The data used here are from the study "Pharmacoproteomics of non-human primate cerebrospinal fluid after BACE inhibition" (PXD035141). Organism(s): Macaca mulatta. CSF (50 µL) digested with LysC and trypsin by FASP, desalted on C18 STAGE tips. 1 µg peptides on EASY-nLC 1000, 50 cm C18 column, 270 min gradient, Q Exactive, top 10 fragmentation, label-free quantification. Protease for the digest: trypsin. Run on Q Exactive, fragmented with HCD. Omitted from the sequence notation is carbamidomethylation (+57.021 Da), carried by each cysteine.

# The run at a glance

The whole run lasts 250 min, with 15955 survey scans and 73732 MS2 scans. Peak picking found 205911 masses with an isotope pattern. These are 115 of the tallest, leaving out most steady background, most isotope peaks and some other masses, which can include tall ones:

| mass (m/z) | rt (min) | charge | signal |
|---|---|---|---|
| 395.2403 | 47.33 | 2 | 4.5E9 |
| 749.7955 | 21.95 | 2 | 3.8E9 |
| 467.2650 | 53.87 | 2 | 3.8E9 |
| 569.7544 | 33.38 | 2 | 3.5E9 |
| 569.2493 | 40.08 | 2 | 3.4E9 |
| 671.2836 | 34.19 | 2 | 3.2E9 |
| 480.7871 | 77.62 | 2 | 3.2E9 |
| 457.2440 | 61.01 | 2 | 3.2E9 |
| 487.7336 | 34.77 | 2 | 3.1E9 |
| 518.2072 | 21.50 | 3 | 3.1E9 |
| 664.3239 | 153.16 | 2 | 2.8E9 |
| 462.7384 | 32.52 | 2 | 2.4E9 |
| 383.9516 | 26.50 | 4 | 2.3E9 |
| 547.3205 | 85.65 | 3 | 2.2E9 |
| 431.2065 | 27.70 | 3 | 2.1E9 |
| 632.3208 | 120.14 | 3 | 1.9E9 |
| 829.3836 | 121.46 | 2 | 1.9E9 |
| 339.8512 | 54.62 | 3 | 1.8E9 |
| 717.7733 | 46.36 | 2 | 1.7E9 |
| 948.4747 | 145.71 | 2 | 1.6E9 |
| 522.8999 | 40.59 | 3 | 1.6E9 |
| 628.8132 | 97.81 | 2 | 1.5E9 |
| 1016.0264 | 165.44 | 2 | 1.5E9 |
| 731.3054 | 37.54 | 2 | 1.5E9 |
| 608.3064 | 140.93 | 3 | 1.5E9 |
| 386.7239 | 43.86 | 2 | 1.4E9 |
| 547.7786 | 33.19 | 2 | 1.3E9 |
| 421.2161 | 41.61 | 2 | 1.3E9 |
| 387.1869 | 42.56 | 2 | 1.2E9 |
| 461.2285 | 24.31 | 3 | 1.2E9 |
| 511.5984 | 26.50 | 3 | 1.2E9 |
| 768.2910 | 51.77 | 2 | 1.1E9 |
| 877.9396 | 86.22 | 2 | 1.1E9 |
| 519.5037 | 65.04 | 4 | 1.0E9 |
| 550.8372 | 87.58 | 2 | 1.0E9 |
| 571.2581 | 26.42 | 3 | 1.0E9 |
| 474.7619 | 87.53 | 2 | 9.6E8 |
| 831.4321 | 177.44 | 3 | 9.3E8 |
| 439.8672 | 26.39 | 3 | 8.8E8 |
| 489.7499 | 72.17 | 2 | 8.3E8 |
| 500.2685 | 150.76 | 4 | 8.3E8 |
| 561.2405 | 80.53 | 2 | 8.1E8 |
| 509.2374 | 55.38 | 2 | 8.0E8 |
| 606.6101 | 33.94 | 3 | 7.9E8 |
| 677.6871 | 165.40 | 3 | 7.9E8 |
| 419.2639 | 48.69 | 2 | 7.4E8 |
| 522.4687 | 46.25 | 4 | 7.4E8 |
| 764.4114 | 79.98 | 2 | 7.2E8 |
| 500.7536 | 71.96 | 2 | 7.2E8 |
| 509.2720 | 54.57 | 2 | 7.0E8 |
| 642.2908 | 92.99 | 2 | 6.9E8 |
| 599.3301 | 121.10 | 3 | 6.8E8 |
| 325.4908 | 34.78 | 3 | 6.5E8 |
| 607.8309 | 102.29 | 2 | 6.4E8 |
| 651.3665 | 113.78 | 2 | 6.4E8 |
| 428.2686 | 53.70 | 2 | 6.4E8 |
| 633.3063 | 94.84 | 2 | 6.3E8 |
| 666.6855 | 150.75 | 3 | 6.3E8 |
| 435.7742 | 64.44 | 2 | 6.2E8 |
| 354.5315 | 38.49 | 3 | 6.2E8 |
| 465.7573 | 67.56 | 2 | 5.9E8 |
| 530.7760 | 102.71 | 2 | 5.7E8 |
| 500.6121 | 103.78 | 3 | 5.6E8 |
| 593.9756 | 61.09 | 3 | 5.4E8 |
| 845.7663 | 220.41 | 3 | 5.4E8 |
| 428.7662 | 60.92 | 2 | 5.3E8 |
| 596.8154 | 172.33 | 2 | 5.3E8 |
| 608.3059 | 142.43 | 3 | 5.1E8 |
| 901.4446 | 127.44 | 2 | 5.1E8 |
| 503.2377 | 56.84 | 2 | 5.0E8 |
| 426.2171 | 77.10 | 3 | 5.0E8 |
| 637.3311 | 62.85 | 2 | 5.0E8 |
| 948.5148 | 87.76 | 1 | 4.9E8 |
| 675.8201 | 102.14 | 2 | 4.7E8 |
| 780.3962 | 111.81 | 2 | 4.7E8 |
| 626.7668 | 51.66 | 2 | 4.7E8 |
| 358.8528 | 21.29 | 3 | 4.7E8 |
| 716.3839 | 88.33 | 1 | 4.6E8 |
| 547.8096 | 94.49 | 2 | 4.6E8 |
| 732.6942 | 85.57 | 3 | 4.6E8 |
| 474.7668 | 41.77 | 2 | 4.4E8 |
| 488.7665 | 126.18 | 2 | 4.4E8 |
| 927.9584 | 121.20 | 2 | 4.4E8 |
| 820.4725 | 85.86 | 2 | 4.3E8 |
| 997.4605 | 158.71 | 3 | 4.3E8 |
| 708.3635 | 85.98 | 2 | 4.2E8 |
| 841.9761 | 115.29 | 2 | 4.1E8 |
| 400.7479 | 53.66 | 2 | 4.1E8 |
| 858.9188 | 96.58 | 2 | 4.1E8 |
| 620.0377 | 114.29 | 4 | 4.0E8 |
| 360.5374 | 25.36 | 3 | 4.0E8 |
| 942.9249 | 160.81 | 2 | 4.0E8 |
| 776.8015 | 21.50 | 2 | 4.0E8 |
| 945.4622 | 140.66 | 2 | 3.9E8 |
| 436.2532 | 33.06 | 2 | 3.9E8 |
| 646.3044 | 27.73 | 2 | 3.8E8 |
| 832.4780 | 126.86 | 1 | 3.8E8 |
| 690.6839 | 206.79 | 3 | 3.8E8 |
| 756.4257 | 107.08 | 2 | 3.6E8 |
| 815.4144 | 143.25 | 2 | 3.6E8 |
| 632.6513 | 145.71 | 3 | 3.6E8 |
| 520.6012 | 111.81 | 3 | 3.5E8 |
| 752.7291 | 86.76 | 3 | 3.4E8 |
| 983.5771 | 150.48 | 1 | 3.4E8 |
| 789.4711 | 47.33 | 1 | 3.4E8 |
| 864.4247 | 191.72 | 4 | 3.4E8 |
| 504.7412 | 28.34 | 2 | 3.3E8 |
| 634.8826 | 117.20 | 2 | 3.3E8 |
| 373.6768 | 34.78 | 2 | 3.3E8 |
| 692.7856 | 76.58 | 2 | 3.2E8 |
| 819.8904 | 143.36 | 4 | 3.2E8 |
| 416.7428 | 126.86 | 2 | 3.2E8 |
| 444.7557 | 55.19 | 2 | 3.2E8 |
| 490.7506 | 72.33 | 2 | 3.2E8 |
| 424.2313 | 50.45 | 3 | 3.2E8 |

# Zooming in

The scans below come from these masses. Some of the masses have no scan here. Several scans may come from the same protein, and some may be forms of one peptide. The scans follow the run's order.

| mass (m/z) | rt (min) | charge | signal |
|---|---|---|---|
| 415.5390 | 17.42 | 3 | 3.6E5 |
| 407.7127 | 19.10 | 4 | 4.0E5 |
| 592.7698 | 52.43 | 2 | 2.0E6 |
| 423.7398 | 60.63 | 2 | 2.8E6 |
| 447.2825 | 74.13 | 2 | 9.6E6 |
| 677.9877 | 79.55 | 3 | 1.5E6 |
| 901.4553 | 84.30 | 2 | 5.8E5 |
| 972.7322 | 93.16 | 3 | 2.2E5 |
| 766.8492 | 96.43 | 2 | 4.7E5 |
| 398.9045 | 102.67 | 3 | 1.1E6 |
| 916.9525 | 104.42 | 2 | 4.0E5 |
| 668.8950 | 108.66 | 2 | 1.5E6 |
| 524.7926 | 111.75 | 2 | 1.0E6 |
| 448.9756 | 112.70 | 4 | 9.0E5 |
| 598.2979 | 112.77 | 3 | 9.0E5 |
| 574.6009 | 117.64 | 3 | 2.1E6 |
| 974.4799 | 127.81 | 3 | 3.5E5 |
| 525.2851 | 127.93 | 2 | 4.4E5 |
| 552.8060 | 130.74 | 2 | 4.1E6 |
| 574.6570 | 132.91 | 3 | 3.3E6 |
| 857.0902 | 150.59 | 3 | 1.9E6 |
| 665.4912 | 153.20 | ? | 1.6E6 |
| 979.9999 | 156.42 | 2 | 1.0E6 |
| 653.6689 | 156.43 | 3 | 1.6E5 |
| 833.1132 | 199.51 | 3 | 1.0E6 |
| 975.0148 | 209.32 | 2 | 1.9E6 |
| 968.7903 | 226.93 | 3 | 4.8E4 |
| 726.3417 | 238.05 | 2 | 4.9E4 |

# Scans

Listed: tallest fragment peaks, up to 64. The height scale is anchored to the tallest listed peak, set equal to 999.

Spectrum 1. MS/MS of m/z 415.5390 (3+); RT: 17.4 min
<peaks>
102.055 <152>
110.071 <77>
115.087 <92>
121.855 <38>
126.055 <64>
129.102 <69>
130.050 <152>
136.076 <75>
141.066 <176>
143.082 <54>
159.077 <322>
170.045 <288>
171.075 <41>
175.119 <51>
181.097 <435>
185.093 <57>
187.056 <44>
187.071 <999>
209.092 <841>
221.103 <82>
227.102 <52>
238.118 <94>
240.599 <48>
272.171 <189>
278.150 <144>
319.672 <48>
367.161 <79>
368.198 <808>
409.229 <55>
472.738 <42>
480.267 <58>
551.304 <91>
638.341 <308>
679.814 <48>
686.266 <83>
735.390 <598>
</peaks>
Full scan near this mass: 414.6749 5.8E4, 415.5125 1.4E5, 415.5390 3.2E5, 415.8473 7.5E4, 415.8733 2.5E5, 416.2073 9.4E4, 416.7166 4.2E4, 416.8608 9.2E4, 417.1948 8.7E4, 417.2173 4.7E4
Fragment ions: 175.12 y1 +R, 272.17 y2 +P, 409.23 y3 +H, 480.27 y4 +A, 551.30 y5 +A, 638.34 y6 +S, 319.67 y6 2+, 735.39 y7 +P, 368.20 y7 2+, 227.10 b2 +EP, 209.09 b2-H2O, 102.06 a1, 115.09 int(AA-CO), 141.07 int(SA-H2O), 143.08 int(AA), 159.08 int(SA), 185.09 int(PS), 187.07 int(GE), 110.07 immonium H
Call: EPGEPPSAAHPR
Conf.: 99%

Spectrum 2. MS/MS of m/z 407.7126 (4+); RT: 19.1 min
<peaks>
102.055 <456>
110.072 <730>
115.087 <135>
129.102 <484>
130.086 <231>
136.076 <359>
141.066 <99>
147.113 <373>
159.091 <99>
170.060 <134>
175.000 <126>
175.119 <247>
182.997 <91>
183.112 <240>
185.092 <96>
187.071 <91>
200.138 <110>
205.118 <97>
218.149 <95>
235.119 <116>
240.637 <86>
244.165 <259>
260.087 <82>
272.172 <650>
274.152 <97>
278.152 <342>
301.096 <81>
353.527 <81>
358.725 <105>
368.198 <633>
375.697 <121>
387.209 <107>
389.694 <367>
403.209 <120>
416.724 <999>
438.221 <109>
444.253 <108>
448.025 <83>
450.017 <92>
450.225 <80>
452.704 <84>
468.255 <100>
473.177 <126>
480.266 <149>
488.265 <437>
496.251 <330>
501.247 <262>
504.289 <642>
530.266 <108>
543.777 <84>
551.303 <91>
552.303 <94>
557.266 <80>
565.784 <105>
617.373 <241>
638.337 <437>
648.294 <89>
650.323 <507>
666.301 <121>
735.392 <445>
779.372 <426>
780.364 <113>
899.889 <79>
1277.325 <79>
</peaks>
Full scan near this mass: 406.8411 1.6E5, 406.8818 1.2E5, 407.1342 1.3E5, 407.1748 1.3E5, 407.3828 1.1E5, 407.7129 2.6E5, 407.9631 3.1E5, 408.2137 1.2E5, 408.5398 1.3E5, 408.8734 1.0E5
Relative to scan 1, the neutral mass is about 383.23 Da heavier. Recurring here: scan 1's y1, y2, y4, y5, y6, y7 and y7 2+.
Fragment ions: 175.12 y1 +R, 272.17 y2 +P, 205.12 y3 2+ +H, 480.27 y4 +A, 240.64 y4 2+, 551.30 y5 +A, 638.34 y6 +S, 735.39 y7 +P, 368.20 y7 2+, 416.72 y8 2+ +P, 278.15 y8 3+, 375.70 y14 4+, 501.25 y10-NH3 2+, 496.25 b4-NH3, 650.32 b6-NH3, 779.37 b7-NH3, 389.69 b7-H2O 2+, 438.22 b8-H2O 2+, 530.27 b10-H2O 2+, 565.78 b11-H2O 2+, 200.14 a2, 403.21 p-H2O 4+, 185.09 int(PS), 187.07 int(GE), 235.12 int(HP), 102.06 immonium E, 110.07 immonium H
Call: QVREPGEPPSAAHPR
Conf.: 99%

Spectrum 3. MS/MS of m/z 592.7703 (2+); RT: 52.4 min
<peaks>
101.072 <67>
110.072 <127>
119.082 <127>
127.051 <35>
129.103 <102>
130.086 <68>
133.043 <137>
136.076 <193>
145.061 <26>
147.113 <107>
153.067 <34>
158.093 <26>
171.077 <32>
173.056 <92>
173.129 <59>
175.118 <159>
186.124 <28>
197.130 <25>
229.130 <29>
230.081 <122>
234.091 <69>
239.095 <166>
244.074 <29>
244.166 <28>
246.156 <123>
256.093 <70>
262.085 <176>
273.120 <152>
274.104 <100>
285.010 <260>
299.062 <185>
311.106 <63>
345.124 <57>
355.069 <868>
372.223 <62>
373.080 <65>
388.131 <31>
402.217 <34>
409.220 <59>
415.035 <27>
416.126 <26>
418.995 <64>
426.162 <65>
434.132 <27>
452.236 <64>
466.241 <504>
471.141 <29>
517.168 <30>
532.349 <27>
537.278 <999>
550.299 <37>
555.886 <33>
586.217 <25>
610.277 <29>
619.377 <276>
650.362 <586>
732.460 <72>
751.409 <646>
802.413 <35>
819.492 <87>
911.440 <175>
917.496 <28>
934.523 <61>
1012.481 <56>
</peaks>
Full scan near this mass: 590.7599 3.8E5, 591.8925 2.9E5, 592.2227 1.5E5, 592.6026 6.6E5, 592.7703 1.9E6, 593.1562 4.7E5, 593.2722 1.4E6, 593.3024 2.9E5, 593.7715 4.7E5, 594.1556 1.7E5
Fragment ions: 175.12 y1 +R, 246.16 y2 +A, 409.22 y3 +Y, 466.24 y4 +G, 537.28 y5 +A, 650.36 y6 +I, 751.41 y7 +T, 911.44 y8 +C, 1012.48 y9 +T, 173.06 b2 +GD, 274.10 b3 +T, 434.13 b4 +C, 158.09 y1-NH3, 229.13 y2-NH3, 256.09 b3-H2O, 416.13 b4-H2O, 517.17 b5-H2O, 145.06 a2, 234.09 int(TC-CO), 244.07 int(TC-H2O), 262.09 int(TC), 133.04 immonium C(cam), 136.08 immonium Y
Call: GDTCTIAGYAR
Conf.: 99%

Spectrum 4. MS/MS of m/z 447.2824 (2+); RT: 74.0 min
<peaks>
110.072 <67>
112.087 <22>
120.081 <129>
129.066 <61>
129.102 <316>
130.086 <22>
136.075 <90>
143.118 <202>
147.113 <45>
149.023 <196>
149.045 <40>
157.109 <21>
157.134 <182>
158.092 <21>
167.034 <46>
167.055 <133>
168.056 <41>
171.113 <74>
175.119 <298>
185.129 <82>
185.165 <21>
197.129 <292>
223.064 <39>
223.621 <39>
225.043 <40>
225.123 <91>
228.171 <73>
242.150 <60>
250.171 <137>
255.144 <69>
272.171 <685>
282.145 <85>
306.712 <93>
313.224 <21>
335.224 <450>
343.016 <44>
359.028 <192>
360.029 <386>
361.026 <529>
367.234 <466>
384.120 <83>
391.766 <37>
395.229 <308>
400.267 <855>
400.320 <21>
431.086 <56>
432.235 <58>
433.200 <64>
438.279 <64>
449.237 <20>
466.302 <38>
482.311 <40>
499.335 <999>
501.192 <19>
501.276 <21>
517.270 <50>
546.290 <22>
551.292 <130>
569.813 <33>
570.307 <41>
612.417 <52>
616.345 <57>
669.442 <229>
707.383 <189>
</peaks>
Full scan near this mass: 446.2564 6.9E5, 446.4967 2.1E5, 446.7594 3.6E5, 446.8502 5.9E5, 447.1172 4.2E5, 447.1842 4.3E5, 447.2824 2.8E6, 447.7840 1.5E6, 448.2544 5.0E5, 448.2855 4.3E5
Fragment ions: 175.12 y1 +R, 272.17 y2 +P, 400.27 y3 +K, 499.34 y4 +V, 250.17 y4 2+, 612.42 y5 +L, 306.71 y5 2+, 669.44 y6 +G, 335.22 y6 2+, 391.77 y7 2+ +I, 225.12 b2 +(-17.03)-QI, 282.15 b3 +G, 395.23 b4 +L, 157.11 y1-H2O, 158.09 y1-NH3, 255.14 y2-NH3, 482.31 y4-NH3, 197.13 a2, 367.23 a4, 438.28 p-H2O 2+, 143.12 int(IG-CO), 171.11 int(IG), 228.17 int(VK), 112.09 immonium R-NH3
Call: (-17.03)-QIGLVKPR
Conf.: 99%

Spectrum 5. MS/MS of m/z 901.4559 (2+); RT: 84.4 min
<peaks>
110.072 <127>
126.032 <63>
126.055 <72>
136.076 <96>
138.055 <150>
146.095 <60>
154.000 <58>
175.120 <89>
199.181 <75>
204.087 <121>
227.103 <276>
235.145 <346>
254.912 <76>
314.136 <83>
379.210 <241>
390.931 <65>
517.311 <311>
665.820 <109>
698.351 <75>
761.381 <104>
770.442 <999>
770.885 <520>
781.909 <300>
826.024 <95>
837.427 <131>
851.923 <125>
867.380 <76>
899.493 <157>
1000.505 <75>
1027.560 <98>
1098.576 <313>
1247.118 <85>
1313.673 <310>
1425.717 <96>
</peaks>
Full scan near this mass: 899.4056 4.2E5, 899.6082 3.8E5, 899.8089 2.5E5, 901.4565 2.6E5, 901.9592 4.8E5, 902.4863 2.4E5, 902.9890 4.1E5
Fragment ions: 175.12 y1 +R, 517.31 y5, 770.44 y8 +PGV, 899.49 y9 +E, 1027.56 y10 +Q, 1098.58 y11 +A, 1313.67 y13 +SQ, 851.92 y16 2+ +YPE, 1425.72 y14-NH3, 761.38 y15-H2O 2+, 235.15 a2, 227.10 int(PE), 314.14 int(PES), 136.08 immonium Y
Call: VYPESQAQEPGVAASLR
Conf.: 99%

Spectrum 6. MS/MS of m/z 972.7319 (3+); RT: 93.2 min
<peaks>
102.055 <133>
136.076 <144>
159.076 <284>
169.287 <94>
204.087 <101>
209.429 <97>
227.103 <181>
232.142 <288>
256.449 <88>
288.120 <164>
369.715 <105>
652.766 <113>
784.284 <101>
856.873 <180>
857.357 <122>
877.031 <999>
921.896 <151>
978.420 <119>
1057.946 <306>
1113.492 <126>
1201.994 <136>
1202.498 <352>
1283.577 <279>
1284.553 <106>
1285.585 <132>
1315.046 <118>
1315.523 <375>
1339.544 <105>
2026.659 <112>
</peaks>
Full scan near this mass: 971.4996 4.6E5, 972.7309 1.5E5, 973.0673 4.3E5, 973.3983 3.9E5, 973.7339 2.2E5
Fragment ions: 232.14 y2 +GR, 978.42 y9, 856.87 y15 2+, 1057.95 y18 2+ +CLE, 1201.99 y20 2+ +CQ, 1315.05 y22 2+ +PE, 877.03 y22 3+, 159.08 b2 +TG, 288.12 b3 +E, 784.28 b7-H2O, 102.06 immonium E, 136.08 immonium Y, 1202.50 y20 2+ isotope
Call: TGEPECQCLEACRPSYMPVCGSDGR
Conf.: 90%

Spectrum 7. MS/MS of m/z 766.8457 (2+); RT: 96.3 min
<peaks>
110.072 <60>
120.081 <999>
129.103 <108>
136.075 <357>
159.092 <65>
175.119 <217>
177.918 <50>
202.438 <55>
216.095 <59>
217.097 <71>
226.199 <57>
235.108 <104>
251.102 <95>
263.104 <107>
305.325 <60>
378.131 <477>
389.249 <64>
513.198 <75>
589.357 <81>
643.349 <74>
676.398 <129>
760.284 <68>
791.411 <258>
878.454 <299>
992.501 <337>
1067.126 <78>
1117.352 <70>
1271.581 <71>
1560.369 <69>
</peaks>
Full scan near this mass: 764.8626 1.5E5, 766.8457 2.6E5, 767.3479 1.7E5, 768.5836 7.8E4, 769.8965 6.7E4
Fragment ions: 175.12 y1 +R, 389.25 y3 +TL, 589.36 y5 +SL, 676.40 y6 +S, 791.41 y7 +D, 878.45 y8 +S, 992.50 y9 +N, 263.10 b2 +FD, 378.13 b3 +D, 235.11 a2, 120.08 immonium F, 136.08 immonium Y
Call: FDDYNSDSSLTLR
Conf.: 99%

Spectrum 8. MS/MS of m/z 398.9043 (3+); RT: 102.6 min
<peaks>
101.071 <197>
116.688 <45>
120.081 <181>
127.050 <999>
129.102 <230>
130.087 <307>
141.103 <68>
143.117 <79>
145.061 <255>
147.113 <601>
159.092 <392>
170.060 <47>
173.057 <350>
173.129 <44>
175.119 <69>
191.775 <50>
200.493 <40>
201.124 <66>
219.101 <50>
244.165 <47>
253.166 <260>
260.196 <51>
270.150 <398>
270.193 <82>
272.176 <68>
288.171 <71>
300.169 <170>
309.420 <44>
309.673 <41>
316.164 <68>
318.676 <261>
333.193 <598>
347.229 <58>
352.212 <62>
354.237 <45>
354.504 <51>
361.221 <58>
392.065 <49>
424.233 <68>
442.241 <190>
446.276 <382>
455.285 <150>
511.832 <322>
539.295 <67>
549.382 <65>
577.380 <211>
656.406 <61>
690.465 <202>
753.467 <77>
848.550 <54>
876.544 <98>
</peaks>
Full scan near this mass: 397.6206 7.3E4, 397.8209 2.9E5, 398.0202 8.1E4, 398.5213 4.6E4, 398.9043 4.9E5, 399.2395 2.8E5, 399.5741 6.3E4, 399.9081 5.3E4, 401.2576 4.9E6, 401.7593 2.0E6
Fragment ions: 147.11 y1 +K, 333.19 y2 +W, 446.28 y3 +I, 656.41 y5 +PI, 753.47 y6 +P, 455.29 y7 2+ +R, 511.83 y8 2+ +L, 173.06 b2 +GD, 442.24 b4 +LR, 539.30 b5 +P, 270.15 b5 2+, 318.68 b6 2+ +P, 129.10 y1-H2O, 130.09 y1-NH3, 316.16 y2-NH3, 424.23 b4-H2O, 309.67 b6-H2O 2+, 145.06 a2, 270.19 int(LR), 272.18 int(IW-CO), 300.17 int(IW), 159.09 immonium W
Call: GDLRPPIIWK
Conf.: 99%

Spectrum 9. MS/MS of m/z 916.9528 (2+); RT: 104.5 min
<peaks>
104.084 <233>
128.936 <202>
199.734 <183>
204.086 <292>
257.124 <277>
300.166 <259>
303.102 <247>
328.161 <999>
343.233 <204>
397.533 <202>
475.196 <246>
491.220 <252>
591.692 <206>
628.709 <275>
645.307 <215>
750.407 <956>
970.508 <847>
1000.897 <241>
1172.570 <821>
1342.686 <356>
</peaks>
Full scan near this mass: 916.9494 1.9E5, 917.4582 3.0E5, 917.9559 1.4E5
Fragment ions: 343.23 y3 +PVK, 970.51 y9, 1172.57 y11 +SD, 1342.69 y13 +GI, 257.12 b3 +AAN, 328.16 b4 +A, 491.22 b5 +Y, 300.17 a4
Call: AANAYGISDPSQISDPVK
Conf.: 90%

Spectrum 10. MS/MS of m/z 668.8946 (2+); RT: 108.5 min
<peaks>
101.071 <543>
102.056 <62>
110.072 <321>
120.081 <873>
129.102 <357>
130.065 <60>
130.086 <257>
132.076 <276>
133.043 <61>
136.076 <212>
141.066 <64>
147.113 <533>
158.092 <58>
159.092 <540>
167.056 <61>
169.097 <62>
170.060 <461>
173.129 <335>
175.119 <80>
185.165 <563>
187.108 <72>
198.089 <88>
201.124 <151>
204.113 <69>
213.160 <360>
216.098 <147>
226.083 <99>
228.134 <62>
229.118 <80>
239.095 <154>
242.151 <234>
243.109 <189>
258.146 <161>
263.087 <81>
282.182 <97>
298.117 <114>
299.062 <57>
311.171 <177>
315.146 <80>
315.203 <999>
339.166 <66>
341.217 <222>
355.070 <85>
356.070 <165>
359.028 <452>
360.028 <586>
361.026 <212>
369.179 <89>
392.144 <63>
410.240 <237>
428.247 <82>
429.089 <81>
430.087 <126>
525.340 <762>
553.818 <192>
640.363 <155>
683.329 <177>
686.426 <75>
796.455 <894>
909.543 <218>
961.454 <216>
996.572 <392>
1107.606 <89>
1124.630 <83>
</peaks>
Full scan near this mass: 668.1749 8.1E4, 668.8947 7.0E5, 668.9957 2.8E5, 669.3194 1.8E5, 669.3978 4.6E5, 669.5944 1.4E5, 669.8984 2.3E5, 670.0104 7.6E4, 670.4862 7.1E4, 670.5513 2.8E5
Fragment ions: 147.11 y1 +K, 315.20 y3 +PA, 525.34 y5 +PL, 640.36 y6 +D, 796.46 y8 +GV, 909.54 y9 +I, 996.57 y10 +S, 1124.63 y11 +Q, 213.16 b2 +VL, 341.22 b3 +Q, 428.25 b4 +S, 129.10 y1-H2O, 130.09 y1-NH3, 201.12 y2-NH3, 1107.61 y11-NH3, 553.82 y11-H2O 2+, 410.24 b4-H2O, 185.17 a2, 169.10 int(PA), 198.09 int(QS-H2O), 216.10 int(QS), 242.15 int(LQ), 258.15 int(SIG), 282.18 int(LPA), 369.18 int(GVDP), 101.07 immonium Q
Call: VLQSIGVDPLPAK
Conf.: 99%

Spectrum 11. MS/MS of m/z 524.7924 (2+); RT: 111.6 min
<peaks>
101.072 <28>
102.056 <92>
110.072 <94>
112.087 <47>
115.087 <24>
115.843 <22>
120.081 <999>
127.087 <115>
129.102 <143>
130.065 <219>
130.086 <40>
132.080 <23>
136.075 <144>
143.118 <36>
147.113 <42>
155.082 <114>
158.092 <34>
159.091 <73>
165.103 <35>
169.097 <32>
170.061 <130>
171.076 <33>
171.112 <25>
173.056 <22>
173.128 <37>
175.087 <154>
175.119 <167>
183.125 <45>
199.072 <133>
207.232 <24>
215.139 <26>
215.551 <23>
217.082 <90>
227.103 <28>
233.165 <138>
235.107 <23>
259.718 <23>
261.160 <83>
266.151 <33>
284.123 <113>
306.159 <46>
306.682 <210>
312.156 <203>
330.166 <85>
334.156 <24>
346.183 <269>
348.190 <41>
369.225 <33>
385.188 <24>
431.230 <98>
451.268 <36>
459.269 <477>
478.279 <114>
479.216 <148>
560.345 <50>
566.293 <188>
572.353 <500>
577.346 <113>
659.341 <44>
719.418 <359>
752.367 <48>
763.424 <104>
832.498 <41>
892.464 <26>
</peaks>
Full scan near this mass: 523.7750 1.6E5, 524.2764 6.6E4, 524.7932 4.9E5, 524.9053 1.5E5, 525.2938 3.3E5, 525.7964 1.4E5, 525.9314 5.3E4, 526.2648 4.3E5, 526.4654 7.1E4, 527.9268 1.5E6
Fragment ions: 175.12 y1 +R, 346.18 y3 +NG, 459.27 y4 +I, 572.35 y5 +L, 719.42 y6 +F, 832.50 y7 +L, 217.08 b2 +ES, 330.17 b3 +L, 158.09 y1-NH3, 451.27 y8-H2O 2+, 199.07 b2-H2O, 312.16 b3-H2O, 102.06 a1, 233.17 int(LF-CO), 261.16 int(LF), 348.19 int(SLF), 112.09 immonium R-NH3, 120.08 immonium F
Call: ESLFLINGR
Conf.: 99%

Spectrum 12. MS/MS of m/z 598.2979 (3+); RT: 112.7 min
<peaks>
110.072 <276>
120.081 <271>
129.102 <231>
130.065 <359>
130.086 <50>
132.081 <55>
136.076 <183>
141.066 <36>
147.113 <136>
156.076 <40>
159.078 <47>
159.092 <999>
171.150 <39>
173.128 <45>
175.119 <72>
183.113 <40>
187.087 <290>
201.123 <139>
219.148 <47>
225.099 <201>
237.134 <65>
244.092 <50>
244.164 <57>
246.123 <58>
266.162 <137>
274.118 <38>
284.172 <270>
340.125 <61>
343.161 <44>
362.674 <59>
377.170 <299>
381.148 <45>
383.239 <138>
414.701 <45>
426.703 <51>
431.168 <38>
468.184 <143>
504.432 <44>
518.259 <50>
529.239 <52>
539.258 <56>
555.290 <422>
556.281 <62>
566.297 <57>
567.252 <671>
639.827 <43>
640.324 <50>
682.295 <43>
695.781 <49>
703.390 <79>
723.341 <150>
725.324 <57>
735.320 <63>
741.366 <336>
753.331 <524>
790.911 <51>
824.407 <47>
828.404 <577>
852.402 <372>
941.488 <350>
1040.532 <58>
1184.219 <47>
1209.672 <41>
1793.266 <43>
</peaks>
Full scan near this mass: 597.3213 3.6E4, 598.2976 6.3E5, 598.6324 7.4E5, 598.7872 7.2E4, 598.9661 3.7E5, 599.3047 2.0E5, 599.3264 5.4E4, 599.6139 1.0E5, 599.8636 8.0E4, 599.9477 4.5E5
Fragment ions: 147.11 y1 +K, 284.17 y2 +H, 383.24 y3 +V, 555.29 y5 +GD, 741.37 y6 +W, 828.40 y7 +S, 414.70 y7 2+, 941.49 y8 +L, 225.10 b2 +SH, 340.13 b3 +D, 468.18 b4 +Q, 567.25 b5 +V, 753.33 b6 +W, 377.17 b6 2+, 852.40 b7 +V, 426.70 b7 2+, 129.10 y1-H2O, 130.09 y1-NH3, 266.16 y2-H2O, 362.67 y6-NH3 2+, 735.32 b6-H2O, 539.26 a5, 824.41 a7, 173.13 int(LS-CO), 183.11 int(LS-H2O), 201.12 int(LS), 237.13 int(VH), 244.09 int(DQ), 246.12 int(SW-CO), 274.12 int(SW), 343.16 int(DQV), 529.24 int(DQVW), 110.07 immonium H, 159.09 immonium W
Call: SHDQVWVLSWGDVHK
Conf.: 99%

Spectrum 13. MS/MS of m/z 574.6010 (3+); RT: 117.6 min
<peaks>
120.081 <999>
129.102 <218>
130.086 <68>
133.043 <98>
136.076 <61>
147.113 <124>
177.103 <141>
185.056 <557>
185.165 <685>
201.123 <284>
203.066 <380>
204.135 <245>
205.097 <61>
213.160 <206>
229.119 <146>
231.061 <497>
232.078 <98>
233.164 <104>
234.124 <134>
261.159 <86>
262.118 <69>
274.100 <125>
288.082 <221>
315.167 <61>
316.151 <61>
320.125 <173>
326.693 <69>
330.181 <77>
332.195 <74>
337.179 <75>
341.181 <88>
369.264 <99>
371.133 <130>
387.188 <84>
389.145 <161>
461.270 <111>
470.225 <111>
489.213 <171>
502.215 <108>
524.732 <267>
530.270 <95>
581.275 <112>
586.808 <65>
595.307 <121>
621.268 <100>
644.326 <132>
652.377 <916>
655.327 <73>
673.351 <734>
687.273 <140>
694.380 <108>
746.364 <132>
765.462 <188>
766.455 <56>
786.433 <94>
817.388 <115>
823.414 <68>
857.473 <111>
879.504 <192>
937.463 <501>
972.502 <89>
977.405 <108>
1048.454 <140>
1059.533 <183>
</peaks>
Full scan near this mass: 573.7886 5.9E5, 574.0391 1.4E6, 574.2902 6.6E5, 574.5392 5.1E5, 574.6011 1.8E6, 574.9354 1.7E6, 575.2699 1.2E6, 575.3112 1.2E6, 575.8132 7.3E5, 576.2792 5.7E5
Fragment ions: 147.11 y1 +K, 204.14 y2 +G, 461.27 y4 +KE, 673.35 y6 +PD, 337.18 y6 2+, 786.43 y7 +L, 857.47 y8 +A, 972.50 y9 +D, 1059.53 y10 +S, 530.27 y10 2+, 586.81 y11 2+ +L, 644.33 y12 2+ +D, 746.36 y14 2+ +GF, 231.06 b2 +DD, 288.08 b3 +G, 129.10 y1-H2O, 130.09 y1-NH3, 315.17 y3-H2O, 316.15 y3-NH3, 203.07 a2, 320.13 int(DGF), 341.18 int(PDK), 387.19 int(LSDA), 470.23 int(PDKE), 120.08 immonium F
Call: DDGFDLSDALPDKEGK
Conf.: 99%

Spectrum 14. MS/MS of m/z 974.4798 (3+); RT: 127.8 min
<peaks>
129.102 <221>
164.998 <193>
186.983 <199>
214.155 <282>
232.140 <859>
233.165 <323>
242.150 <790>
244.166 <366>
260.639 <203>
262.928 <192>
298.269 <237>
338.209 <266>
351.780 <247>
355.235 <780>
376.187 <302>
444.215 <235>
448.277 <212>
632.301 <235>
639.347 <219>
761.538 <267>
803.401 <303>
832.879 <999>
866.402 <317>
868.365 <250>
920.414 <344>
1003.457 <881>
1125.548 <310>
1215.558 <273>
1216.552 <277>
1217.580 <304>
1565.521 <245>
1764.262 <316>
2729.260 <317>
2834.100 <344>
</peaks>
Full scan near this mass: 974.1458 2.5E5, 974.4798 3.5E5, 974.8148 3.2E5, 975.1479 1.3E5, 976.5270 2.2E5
Fragment ions: 232.14 y2 +GR, 444.22 y4 +PD, 632.30 y6 +TS, 866.40 y8 +PH, 1125.55 y11 +TGT, 832.88 y17 2+, 242.15 b2 +QL, 355.24 b3 +L, 338.21 b3-NH3, 639.35 b6-NH3, 2729.26 b28-NH3, 214.16 a2
Call: QLLVDSVTDSVVGPNGDVTGTPHTSPDGR with an M+1 precursor
Conf.: 90%

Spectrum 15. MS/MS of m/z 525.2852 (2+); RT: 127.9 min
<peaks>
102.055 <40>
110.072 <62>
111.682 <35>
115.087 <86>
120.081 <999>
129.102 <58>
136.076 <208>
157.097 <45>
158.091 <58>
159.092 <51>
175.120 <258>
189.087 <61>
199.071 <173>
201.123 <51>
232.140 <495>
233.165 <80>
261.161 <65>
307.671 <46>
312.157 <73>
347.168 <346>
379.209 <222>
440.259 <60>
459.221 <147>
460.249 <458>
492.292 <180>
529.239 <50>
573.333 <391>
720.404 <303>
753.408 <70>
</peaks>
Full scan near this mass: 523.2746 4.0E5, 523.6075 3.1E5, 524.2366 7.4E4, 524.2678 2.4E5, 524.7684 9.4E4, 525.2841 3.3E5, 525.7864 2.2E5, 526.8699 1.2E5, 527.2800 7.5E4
Against scan 11, the neutral mass is about 0.99 Da heavier. Shared peaks include scan 11's y1. Moved by the same mass: that scan's y3 to 347.17, y4 to 460.25, y5 to 573.33, y6 to 720.40.
Fragment ions: 175.12 y1 +R, 232.14 y2 +G, 347.17 y3 +N(+0.98), 460.25 y4 +I, 573.33 y5 +L, 720.40 y6 +F, 158.09 y1-NH3, 199.07 b2-H2O, 312.16 b3-H2O, 459.22 b4-H2O, 102.06 a1, 189.09 a2, 201.12 int(SL), 233.17 int(LF-CO), 261.16 int(LF), 120.08 immonium F
Call: ESLFLIN(+0.98)GR
Conf.: 99%

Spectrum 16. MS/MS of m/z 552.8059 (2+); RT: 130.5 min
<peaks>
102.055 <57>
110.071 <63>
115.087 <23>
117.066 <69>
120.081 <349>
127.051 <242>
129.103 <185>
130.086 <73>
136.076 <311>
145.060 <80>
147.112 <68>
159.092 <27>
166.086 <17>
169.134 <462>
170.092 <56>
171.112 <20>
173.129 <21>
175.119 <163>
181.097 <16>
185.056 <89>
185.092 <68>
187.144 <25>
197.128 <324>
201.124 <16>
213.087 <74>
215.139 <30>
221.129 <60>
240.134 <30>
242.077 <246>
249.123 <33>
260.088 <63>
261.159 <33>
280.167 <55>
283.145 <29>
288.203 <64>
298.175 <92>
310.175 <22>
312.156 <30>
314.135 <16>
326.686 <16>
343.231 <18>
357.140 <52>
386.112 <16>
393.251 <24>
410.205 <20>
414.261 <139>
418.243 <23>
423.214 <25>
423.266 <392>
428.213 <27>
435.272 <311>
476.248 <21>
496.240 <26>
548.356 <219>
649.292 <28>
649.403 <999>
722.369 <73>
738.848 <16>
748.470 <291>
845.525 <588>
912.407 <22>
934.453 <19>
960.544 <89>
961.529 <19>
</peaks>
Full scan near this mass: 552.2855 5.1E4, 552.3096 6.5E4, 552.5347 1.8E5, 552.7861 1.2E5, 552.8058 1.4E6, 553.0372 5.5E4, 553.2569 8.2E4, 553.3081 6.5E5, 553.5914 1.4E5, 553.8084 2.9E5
Fragment ions: 175.12 y1 +R, 288.20 y2 +L, 435.27 y3 +F, 548.36 y4 +I, 649.40 y5 +T, 748.47 y6 +V, 845.53 y7 +P, 423.27 y7 2+, 960.54 y8 +D, 145.06 b2 +GS, 260.09 b3 +D, 357.14 b4 +P, 418.24 y3-NH3, 414.26 y7-H2O 2+, 127.05 b2-H2O, 242.08 b3-H2O, 117.07 a2, 169.13 int(PV-CO), 173.13 int(VT-CO), 185.09 int(DP-CO), 187.14 int(TI-CO), 197.13 int(PV), 201.12 int(VT), 213.09 int(DP), 215.14 int(TI), 261.16 int(IF), 280.17 int(PVT-H2O), 298.18 int(PVT), 312.16 int(DPV), 120.08 immonium F
Call: GSDPVTIFLR
Conf.: 99%

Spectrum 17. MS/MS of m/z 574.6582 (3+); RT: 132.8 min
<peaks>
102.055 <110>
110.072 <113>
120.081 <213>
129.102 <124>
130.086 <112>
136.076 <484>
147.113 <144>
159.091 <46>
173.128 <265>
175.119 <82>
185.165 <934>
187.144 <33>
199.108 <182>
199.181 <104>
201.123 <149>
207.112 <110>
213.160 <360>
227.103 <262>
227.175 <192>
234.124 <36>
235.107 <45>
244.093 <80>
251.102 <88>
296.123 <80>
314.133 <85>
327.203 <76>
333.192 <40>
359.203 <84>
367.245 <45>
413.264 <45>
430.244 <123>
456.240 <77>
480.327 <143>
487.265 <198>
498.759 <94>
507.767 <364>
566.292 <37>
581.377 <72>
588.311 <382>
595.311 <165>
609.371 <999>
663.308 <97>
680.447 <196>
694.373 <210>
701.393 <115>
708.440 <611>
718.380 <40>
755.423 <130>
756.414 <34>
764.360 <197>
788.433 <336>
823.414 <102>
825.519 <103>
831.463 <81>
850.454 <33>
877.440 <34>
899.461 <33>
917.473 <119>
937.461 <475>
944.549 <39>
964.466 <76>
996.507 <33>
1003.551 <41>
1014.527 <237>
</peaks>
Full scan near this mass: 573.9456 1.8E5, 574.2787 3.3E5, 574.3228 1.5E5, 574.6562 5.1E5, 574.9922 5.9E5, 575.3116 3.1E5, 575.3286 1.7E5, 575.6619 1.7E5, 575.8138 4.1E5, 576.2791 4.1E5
Fragment ions: 147.11 y1 +K, 333.19 y2 +W, 430.24 y3 +P, 487.27 y4 +G, 588.31 y5 +T, 701.39 y6 +I, 788.43 y7 +S, 917.47 y8 +E, 1014.53 y9 +P, 507.77 y9 2+, 367.25 b3 +RPI, 480.33 b4 +L, 609.37 b5 +E, 708.44 b6 +V, 129.10 y1-H2O, 130.09 y1-NH3, 207.11 y3-NH3 2+, 899.46 y8-H2O, 996.51 y9-H2O, 498.76 y9-H2O 2+, 175.12 b3-H2O 2+, 1003.55 b9-H2O, 581.38 a5, 680.45 a6, 173.13 int(SI-CO), 199.11 int(PE-CO), 199.18 int(IL-CO), 201.12 int(SI), 227.10 int(PE), 227.18 int(IL), 296.12 int(PES-H2O), 314.13 int(PES), 102.06 immonium E, 159.09 immonium W
Call: RPILEVPESITGPWK
Conf.: 99%

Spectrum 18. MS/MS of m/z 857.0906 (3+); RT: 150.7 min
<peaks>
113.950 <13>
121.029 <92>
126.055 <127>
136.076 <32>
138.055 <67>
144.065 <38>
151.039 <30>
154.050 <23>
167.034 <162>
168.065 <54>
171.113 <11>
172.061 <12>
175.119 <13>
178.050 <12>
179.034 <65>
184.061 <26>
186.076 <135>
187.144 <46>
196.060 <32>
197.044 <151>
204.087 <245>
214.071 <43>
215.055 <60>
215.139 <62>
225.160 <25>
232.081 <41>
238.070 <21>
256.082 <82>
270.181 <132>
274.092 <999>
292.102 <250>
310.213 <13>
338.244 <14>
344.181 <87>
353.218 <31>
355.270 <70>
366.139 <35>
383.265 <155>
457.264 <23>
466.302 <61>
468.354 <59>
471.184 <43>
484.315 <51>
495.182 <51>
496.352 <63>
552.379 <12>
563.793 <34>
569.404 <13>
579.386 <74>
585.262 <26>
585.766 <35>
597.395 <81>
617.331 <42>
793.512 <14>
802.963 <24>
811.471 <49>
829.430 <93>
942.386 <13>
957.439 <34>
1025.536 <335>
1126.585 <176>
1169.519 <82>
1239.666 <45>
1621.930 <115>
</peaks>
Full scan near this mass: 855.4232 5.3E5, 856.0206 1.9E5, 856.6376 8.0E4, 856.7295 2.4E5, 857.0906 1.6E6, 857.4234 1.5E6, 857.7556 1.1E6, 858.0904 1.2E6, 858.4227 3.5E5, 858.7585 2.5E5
Fragment ions: 175.12 y1 +R, 617.33 y6, 1025.54 y10, 1126.59 y11 +T, 563.79 y11 2+, 1239.67 y12 +I, 171.11 b2 +LG, 270.18 b3 +V, 383.27 b4 +L, 496.35 b5 +I, 597.40 b6 +T, 793.51 b8 +PV, 579.39 b6-H2O, 355.27 a4, 468.35 a5, 569.40 a6, 138.06 HexNAc fragment oxonium, 144.07 HexNAc fragment oxonium, 168.07 HexNAc-2H2O oxonium, 186.08 HexNAc-H2O oxonium, 204.09 HexNAc oxonium, 274.09 NeuAc-H2O oxonium, 292.10 NeuAc oxonium, 366.14 HexHexNAc oxonium, 811.47 Y0 2+, 1621.93 Y0, 187.14 int(IT-CO), 215.14 int(IT)
Call: LGVLITPVPDAQAATR and O-linked sugar of composition HexNAc1Hex1NeuAc2 (+947.323 Da), position not fixed by the fragments
Conf.: 90%

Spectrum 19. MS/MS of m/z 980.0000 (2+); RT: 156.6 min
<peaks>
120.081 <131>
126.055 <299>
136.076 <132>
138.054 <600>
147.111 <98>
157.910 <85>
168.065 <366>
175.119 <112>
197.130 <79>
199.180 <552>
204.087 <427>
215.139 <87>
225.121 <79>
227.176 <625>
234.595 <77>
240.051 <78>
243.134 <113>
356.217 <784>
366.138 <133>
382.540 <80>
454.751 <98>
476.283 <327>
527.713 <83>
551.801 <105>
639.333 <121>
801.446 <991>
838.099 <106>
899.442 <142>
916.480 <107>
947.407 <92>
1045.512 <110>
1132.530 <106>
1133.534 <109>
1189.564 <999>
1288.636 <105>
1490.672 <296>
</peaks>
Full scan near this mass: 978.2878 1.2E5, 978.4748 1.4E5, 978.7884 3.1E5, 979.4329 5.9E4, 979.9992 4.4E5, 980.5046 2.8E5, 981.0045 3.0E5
Fragment ions: 175.12 y1 +R, 476.28 y4 +TSL, 801.45 y7 +PLD, 916.48 y8 +D, 1045.51 y9 +E, 1132.53 y10 +S, 1189.56 y11 +G, 1288.64 y12 +V, 1490.67 y14 +DS, 227.18 b2 +LL, 356.22 b3 +E, 899.44 y8-NH3, 199.18 a2, 215.14 int(LE-CO), 225.12 int(LE-H2O), 243.13 int(LE), 1133.53 y10 isotope
Call: LLEIDSVGSEDPLDTSLR
Conf.: 99%

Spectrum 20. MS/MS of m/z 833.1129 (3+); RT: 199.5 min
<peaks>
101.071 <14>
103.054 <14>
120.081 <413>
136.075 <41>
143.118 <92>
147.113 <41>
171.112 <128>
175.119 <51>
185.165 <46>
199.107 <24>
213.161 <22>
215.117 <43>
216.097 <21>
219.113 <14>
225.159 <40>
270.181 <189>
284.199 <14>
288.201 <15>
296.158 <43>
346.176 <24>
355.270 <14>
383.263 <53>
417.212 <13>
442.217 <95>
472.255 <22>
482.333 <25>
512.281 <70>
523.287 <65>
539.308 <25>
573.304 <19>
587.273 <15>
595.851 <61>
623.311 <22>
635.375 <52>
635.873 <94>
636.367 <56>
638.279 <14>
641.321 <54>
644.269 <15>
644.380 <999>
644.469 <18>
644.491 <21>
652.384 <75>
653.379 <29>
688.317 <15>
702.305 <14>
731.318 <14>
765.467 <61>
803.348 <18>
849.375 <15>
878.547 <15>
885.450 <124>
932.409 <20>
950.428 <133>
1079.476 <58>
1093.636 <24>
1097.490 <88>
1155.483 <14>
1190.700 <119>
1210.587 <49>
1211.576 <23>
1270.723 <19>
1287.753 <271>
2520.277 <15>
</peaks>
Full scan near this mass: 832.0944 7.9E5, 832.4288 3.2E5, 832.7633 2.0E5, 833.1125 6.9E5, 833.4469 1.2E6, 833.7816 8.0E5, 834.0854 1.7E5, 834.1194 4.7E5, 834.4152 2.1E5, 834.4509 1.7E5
Fragment ions: 175.12 y1 +R, 288.20 y2 +I, 539.31 y4 +NH, 652.38 y5 +I, 765.47 y6 +I, 878.55 y7 +L, 1093.64 y9 +TN, 1190.70 y10 +P, 595.85 y10 2+, 1287.75 y11 +P, 644.38 y11 2+, 199.11 b2 +TP, 346.18 b3 +F, 417.21 b4 +A, 573.30 b6 +GV, 688.32 b7 +D, 803.35 b8 +D, 950.43 b9 +F, 1097.49 b10 +F, 1210.59 b11 +I, 1270.72 y11-NH3, 635.87 y11-NH3 2+, 932.41 b9-H2O, 1079.48 b10-H2O, 171.11 a2, 216.10 int(TN), 219.11 int(FA), 296.16 int(PPT), 472.26 int(PFAGV), 523.29 int(PPTNL), 636.37 int(PPTNLI), 120.08 immonium F
Call: TPFAGVDDFFIPPTNLIINHIR
Conf.: 99%

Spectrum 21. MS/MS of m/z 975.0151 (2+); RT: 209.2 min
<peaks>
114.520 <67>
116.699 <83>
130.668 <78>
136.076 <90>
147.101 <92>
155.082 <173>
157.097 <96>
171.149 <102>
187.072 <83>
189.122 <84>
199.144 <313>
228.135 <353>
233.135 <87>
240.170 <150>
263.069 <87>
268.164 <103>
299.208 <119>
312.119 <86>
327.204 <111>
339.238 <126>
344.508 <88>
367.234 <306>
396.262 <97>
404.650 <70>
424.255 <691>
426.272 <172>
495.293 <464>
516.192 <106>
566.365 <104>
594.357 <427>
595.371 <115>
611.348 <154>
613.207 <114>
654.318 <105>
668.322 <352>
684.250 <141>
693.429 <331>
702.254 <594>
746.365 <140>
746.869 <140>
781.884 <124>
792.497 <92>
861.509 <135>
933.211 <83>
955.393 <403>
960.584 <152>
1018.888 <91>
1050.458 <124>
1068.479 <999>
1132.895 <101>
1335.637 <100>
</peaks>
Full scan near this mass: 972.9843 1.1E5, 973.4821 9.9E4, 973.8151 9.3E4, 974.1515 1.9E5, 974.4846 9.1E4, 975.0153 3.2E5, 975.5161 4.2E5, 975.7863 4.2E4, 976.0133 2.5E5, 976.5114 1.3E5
Fragment ions: 189.12 y2 +VA, 187.07 b2 +EG, 516.19 b5 +EEA, 702.25 b7 +DA, 955.39 b10 +PGV, 1068.48 b11 +I, 1335.64 b14 +PGI, 613.21 b6-H2O, 684.25 b7-H2O, 228.14 int(VGA), 268.16 int(IPG), 367.23 int(PGVI), 424.26 int(PGIVG), 495.29 int(PGIVGA)
Call: EGEEADAPGVIPGIVGAVVVA
Conf.: 90%

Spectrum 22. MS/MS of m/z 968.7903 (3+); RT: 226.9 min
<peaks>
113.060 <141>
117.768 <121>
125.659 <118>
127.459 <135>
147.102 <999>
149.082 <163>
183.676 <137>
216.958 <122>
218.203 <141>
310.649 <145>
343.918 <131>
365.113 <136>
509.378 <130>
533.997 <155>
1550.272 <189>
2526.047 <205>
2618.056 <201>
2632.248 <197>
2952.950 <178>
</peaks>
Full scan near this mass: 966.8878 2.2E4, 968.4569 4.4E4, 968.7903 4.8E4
Fragment ions: none made
Call: unidentified

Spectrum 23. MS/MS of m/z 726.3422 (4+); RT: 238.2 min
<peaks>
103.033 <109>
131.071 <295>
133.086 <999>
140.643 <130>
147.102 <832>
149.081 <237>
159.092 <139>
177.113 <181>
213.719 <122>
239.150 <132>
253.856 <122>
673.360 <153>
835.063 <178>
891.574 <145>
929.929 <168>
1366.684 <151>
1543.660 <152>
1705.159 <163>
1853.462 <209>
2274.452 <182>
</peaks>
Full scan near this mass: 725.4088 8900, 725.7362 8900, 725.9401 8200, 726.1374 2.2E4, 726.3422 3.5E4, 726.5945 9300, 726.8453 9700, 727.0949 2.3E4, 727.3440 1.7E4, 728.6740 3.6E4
Fragment ions: none made
Call: unknown

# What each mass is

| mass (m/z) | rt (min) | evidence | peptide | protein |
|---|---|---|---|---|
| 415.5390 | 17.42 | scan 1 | EPGEPPSAAHPR | COL11A2 |
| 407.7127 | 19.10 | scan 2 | QVREPGEPPSAAHPR | COL11A2 |
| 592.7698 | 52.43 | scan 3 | GDTCTIAGYAR | Follistatin like 4 (A0A8J8XIE3) |
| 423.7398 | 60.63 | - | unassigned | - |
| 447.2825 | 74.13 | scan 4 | (-17.03)-QIGLVKPR | CX3CL1 |
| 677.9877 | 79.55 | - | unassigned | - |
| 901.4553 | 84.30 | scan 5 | VYPESQAQEPGVAASLR | Follistatin like 4 (A0A8J8XIE3) |
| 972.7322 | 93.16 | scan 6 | TGEPECQCLEACRPSYMPVCGSDGR | Follistatin like 4 (A0A8J8XIE3) |
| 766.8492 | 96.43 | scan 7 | FDDYNSDSSLTLR | Follistatin like 4 (A0A8J8XIE3) |
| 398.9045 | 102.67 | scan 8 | GDLRPPIIWK | Follistatin like 4 (A0A8J8XIE3) |
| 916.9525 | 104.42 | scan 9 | AANAYGISDPSQISDPVK | ROBO1 |
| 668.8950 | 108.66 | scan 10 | VLQSIGVDPLPAK | Follistatin like 4 (A0A8J8XIE3) |
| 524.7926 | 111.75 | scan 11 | ESLFLINGR | Follistatin like 4 (A0A8J8XIE3) |
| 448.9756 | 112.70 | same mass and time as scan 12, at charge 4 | SHDQVWVLSWGDVHK | Follistatin like 4 (A0A8J8XIE3) |
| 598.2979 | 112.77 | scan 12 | SHDQVWVLSWGDVHK | Follistatin like 4 (A0A8J8XIE3) |
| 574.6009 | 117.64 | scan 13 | DDGFDLSDALPDKEGK | CD99 |
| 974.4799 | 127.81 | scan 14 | QLLVDSVTDSVVGPNGDVTGTPHTSPDGR with an M+1 precursor | Follistatin like 4 (A0A8J8XIE3) |
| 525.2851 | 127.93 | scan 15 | ESLFLIN(+0.98)GR | Follistatin like 4 (A0A8J8XIE3) |
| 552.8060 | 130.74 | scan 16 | GSDPVTIFLR | VSIG4 |
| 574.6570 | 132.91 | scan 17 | RPILEVPESITGPWK | VSIG4 |
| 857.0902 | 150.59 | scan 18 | LGVLITPVPDAQAATR and O-linked sugar of composition HexNAc1Hex1NeuAc2 (+947.323 Da), position not fixed by the fragments | CX3CL1 |
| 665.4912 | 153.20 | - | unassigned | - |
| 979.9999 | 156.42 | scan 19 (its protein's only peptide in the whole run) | LLEIDSVGSEDPLDTSLR | PDGFA (rests on one peptide) |
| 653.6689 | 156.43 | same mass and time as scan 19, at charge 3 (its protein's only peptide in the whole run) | LLEIDSVGSEDPLDTSLR | PDGFA (rests on one peptide) |
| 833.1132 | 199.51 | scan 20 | TPFAGVDDFFIPPTNLIINHIR | Follistatin like 4 (A0A8J8XIE3) |
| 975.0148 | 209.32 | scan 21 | EGEEADAPGVIPGIVGAVVVA | CD99 |
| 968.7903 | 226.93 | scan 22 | unassigned | - |
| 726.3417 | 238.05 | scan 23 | unassigned | - |

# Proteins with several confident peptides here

- Scans 1 and 2: 2 peptides of Collagen type XI alpha 2 chain (COL11A2, A0A5F8ATE0). These scans cover residues 300-314 of its 324 residues.
- Scans 3, 5, 6, 7, 8, 10, 11, 12, 14, 15 and 20: 10 peptides of Follistatin like 4 (EGK_16850, A0A8J8XIE3). These scans cover residues 82-106, 137-147, 224-236, 274-283, 345-361, 534-546, 552-566, 588-609, 671-699 and 811-819 of its 842 residues.
- Scans 4 and 18: 2 peptides of C-X3-C motif chemokine ligand 1 (CX3CL1, A0A5F8A5C7). These scans cover residues 106-113 and 334-349 of its 407 residues.
- Scans 13 and 21: 2 peptides of CD99 molecule (Xg blood group) (CD99, A0A1D5Q931). These scans cover residues 23-38 and 117-137 of its 236 residues.
- Scans 16 and 17: 2 peptides of V-set and immunoglobulin domain containing 4 (VSIG4, A0A5F8ACF7). These scans cover residues 25-39 and 66-75 of its 404 residues.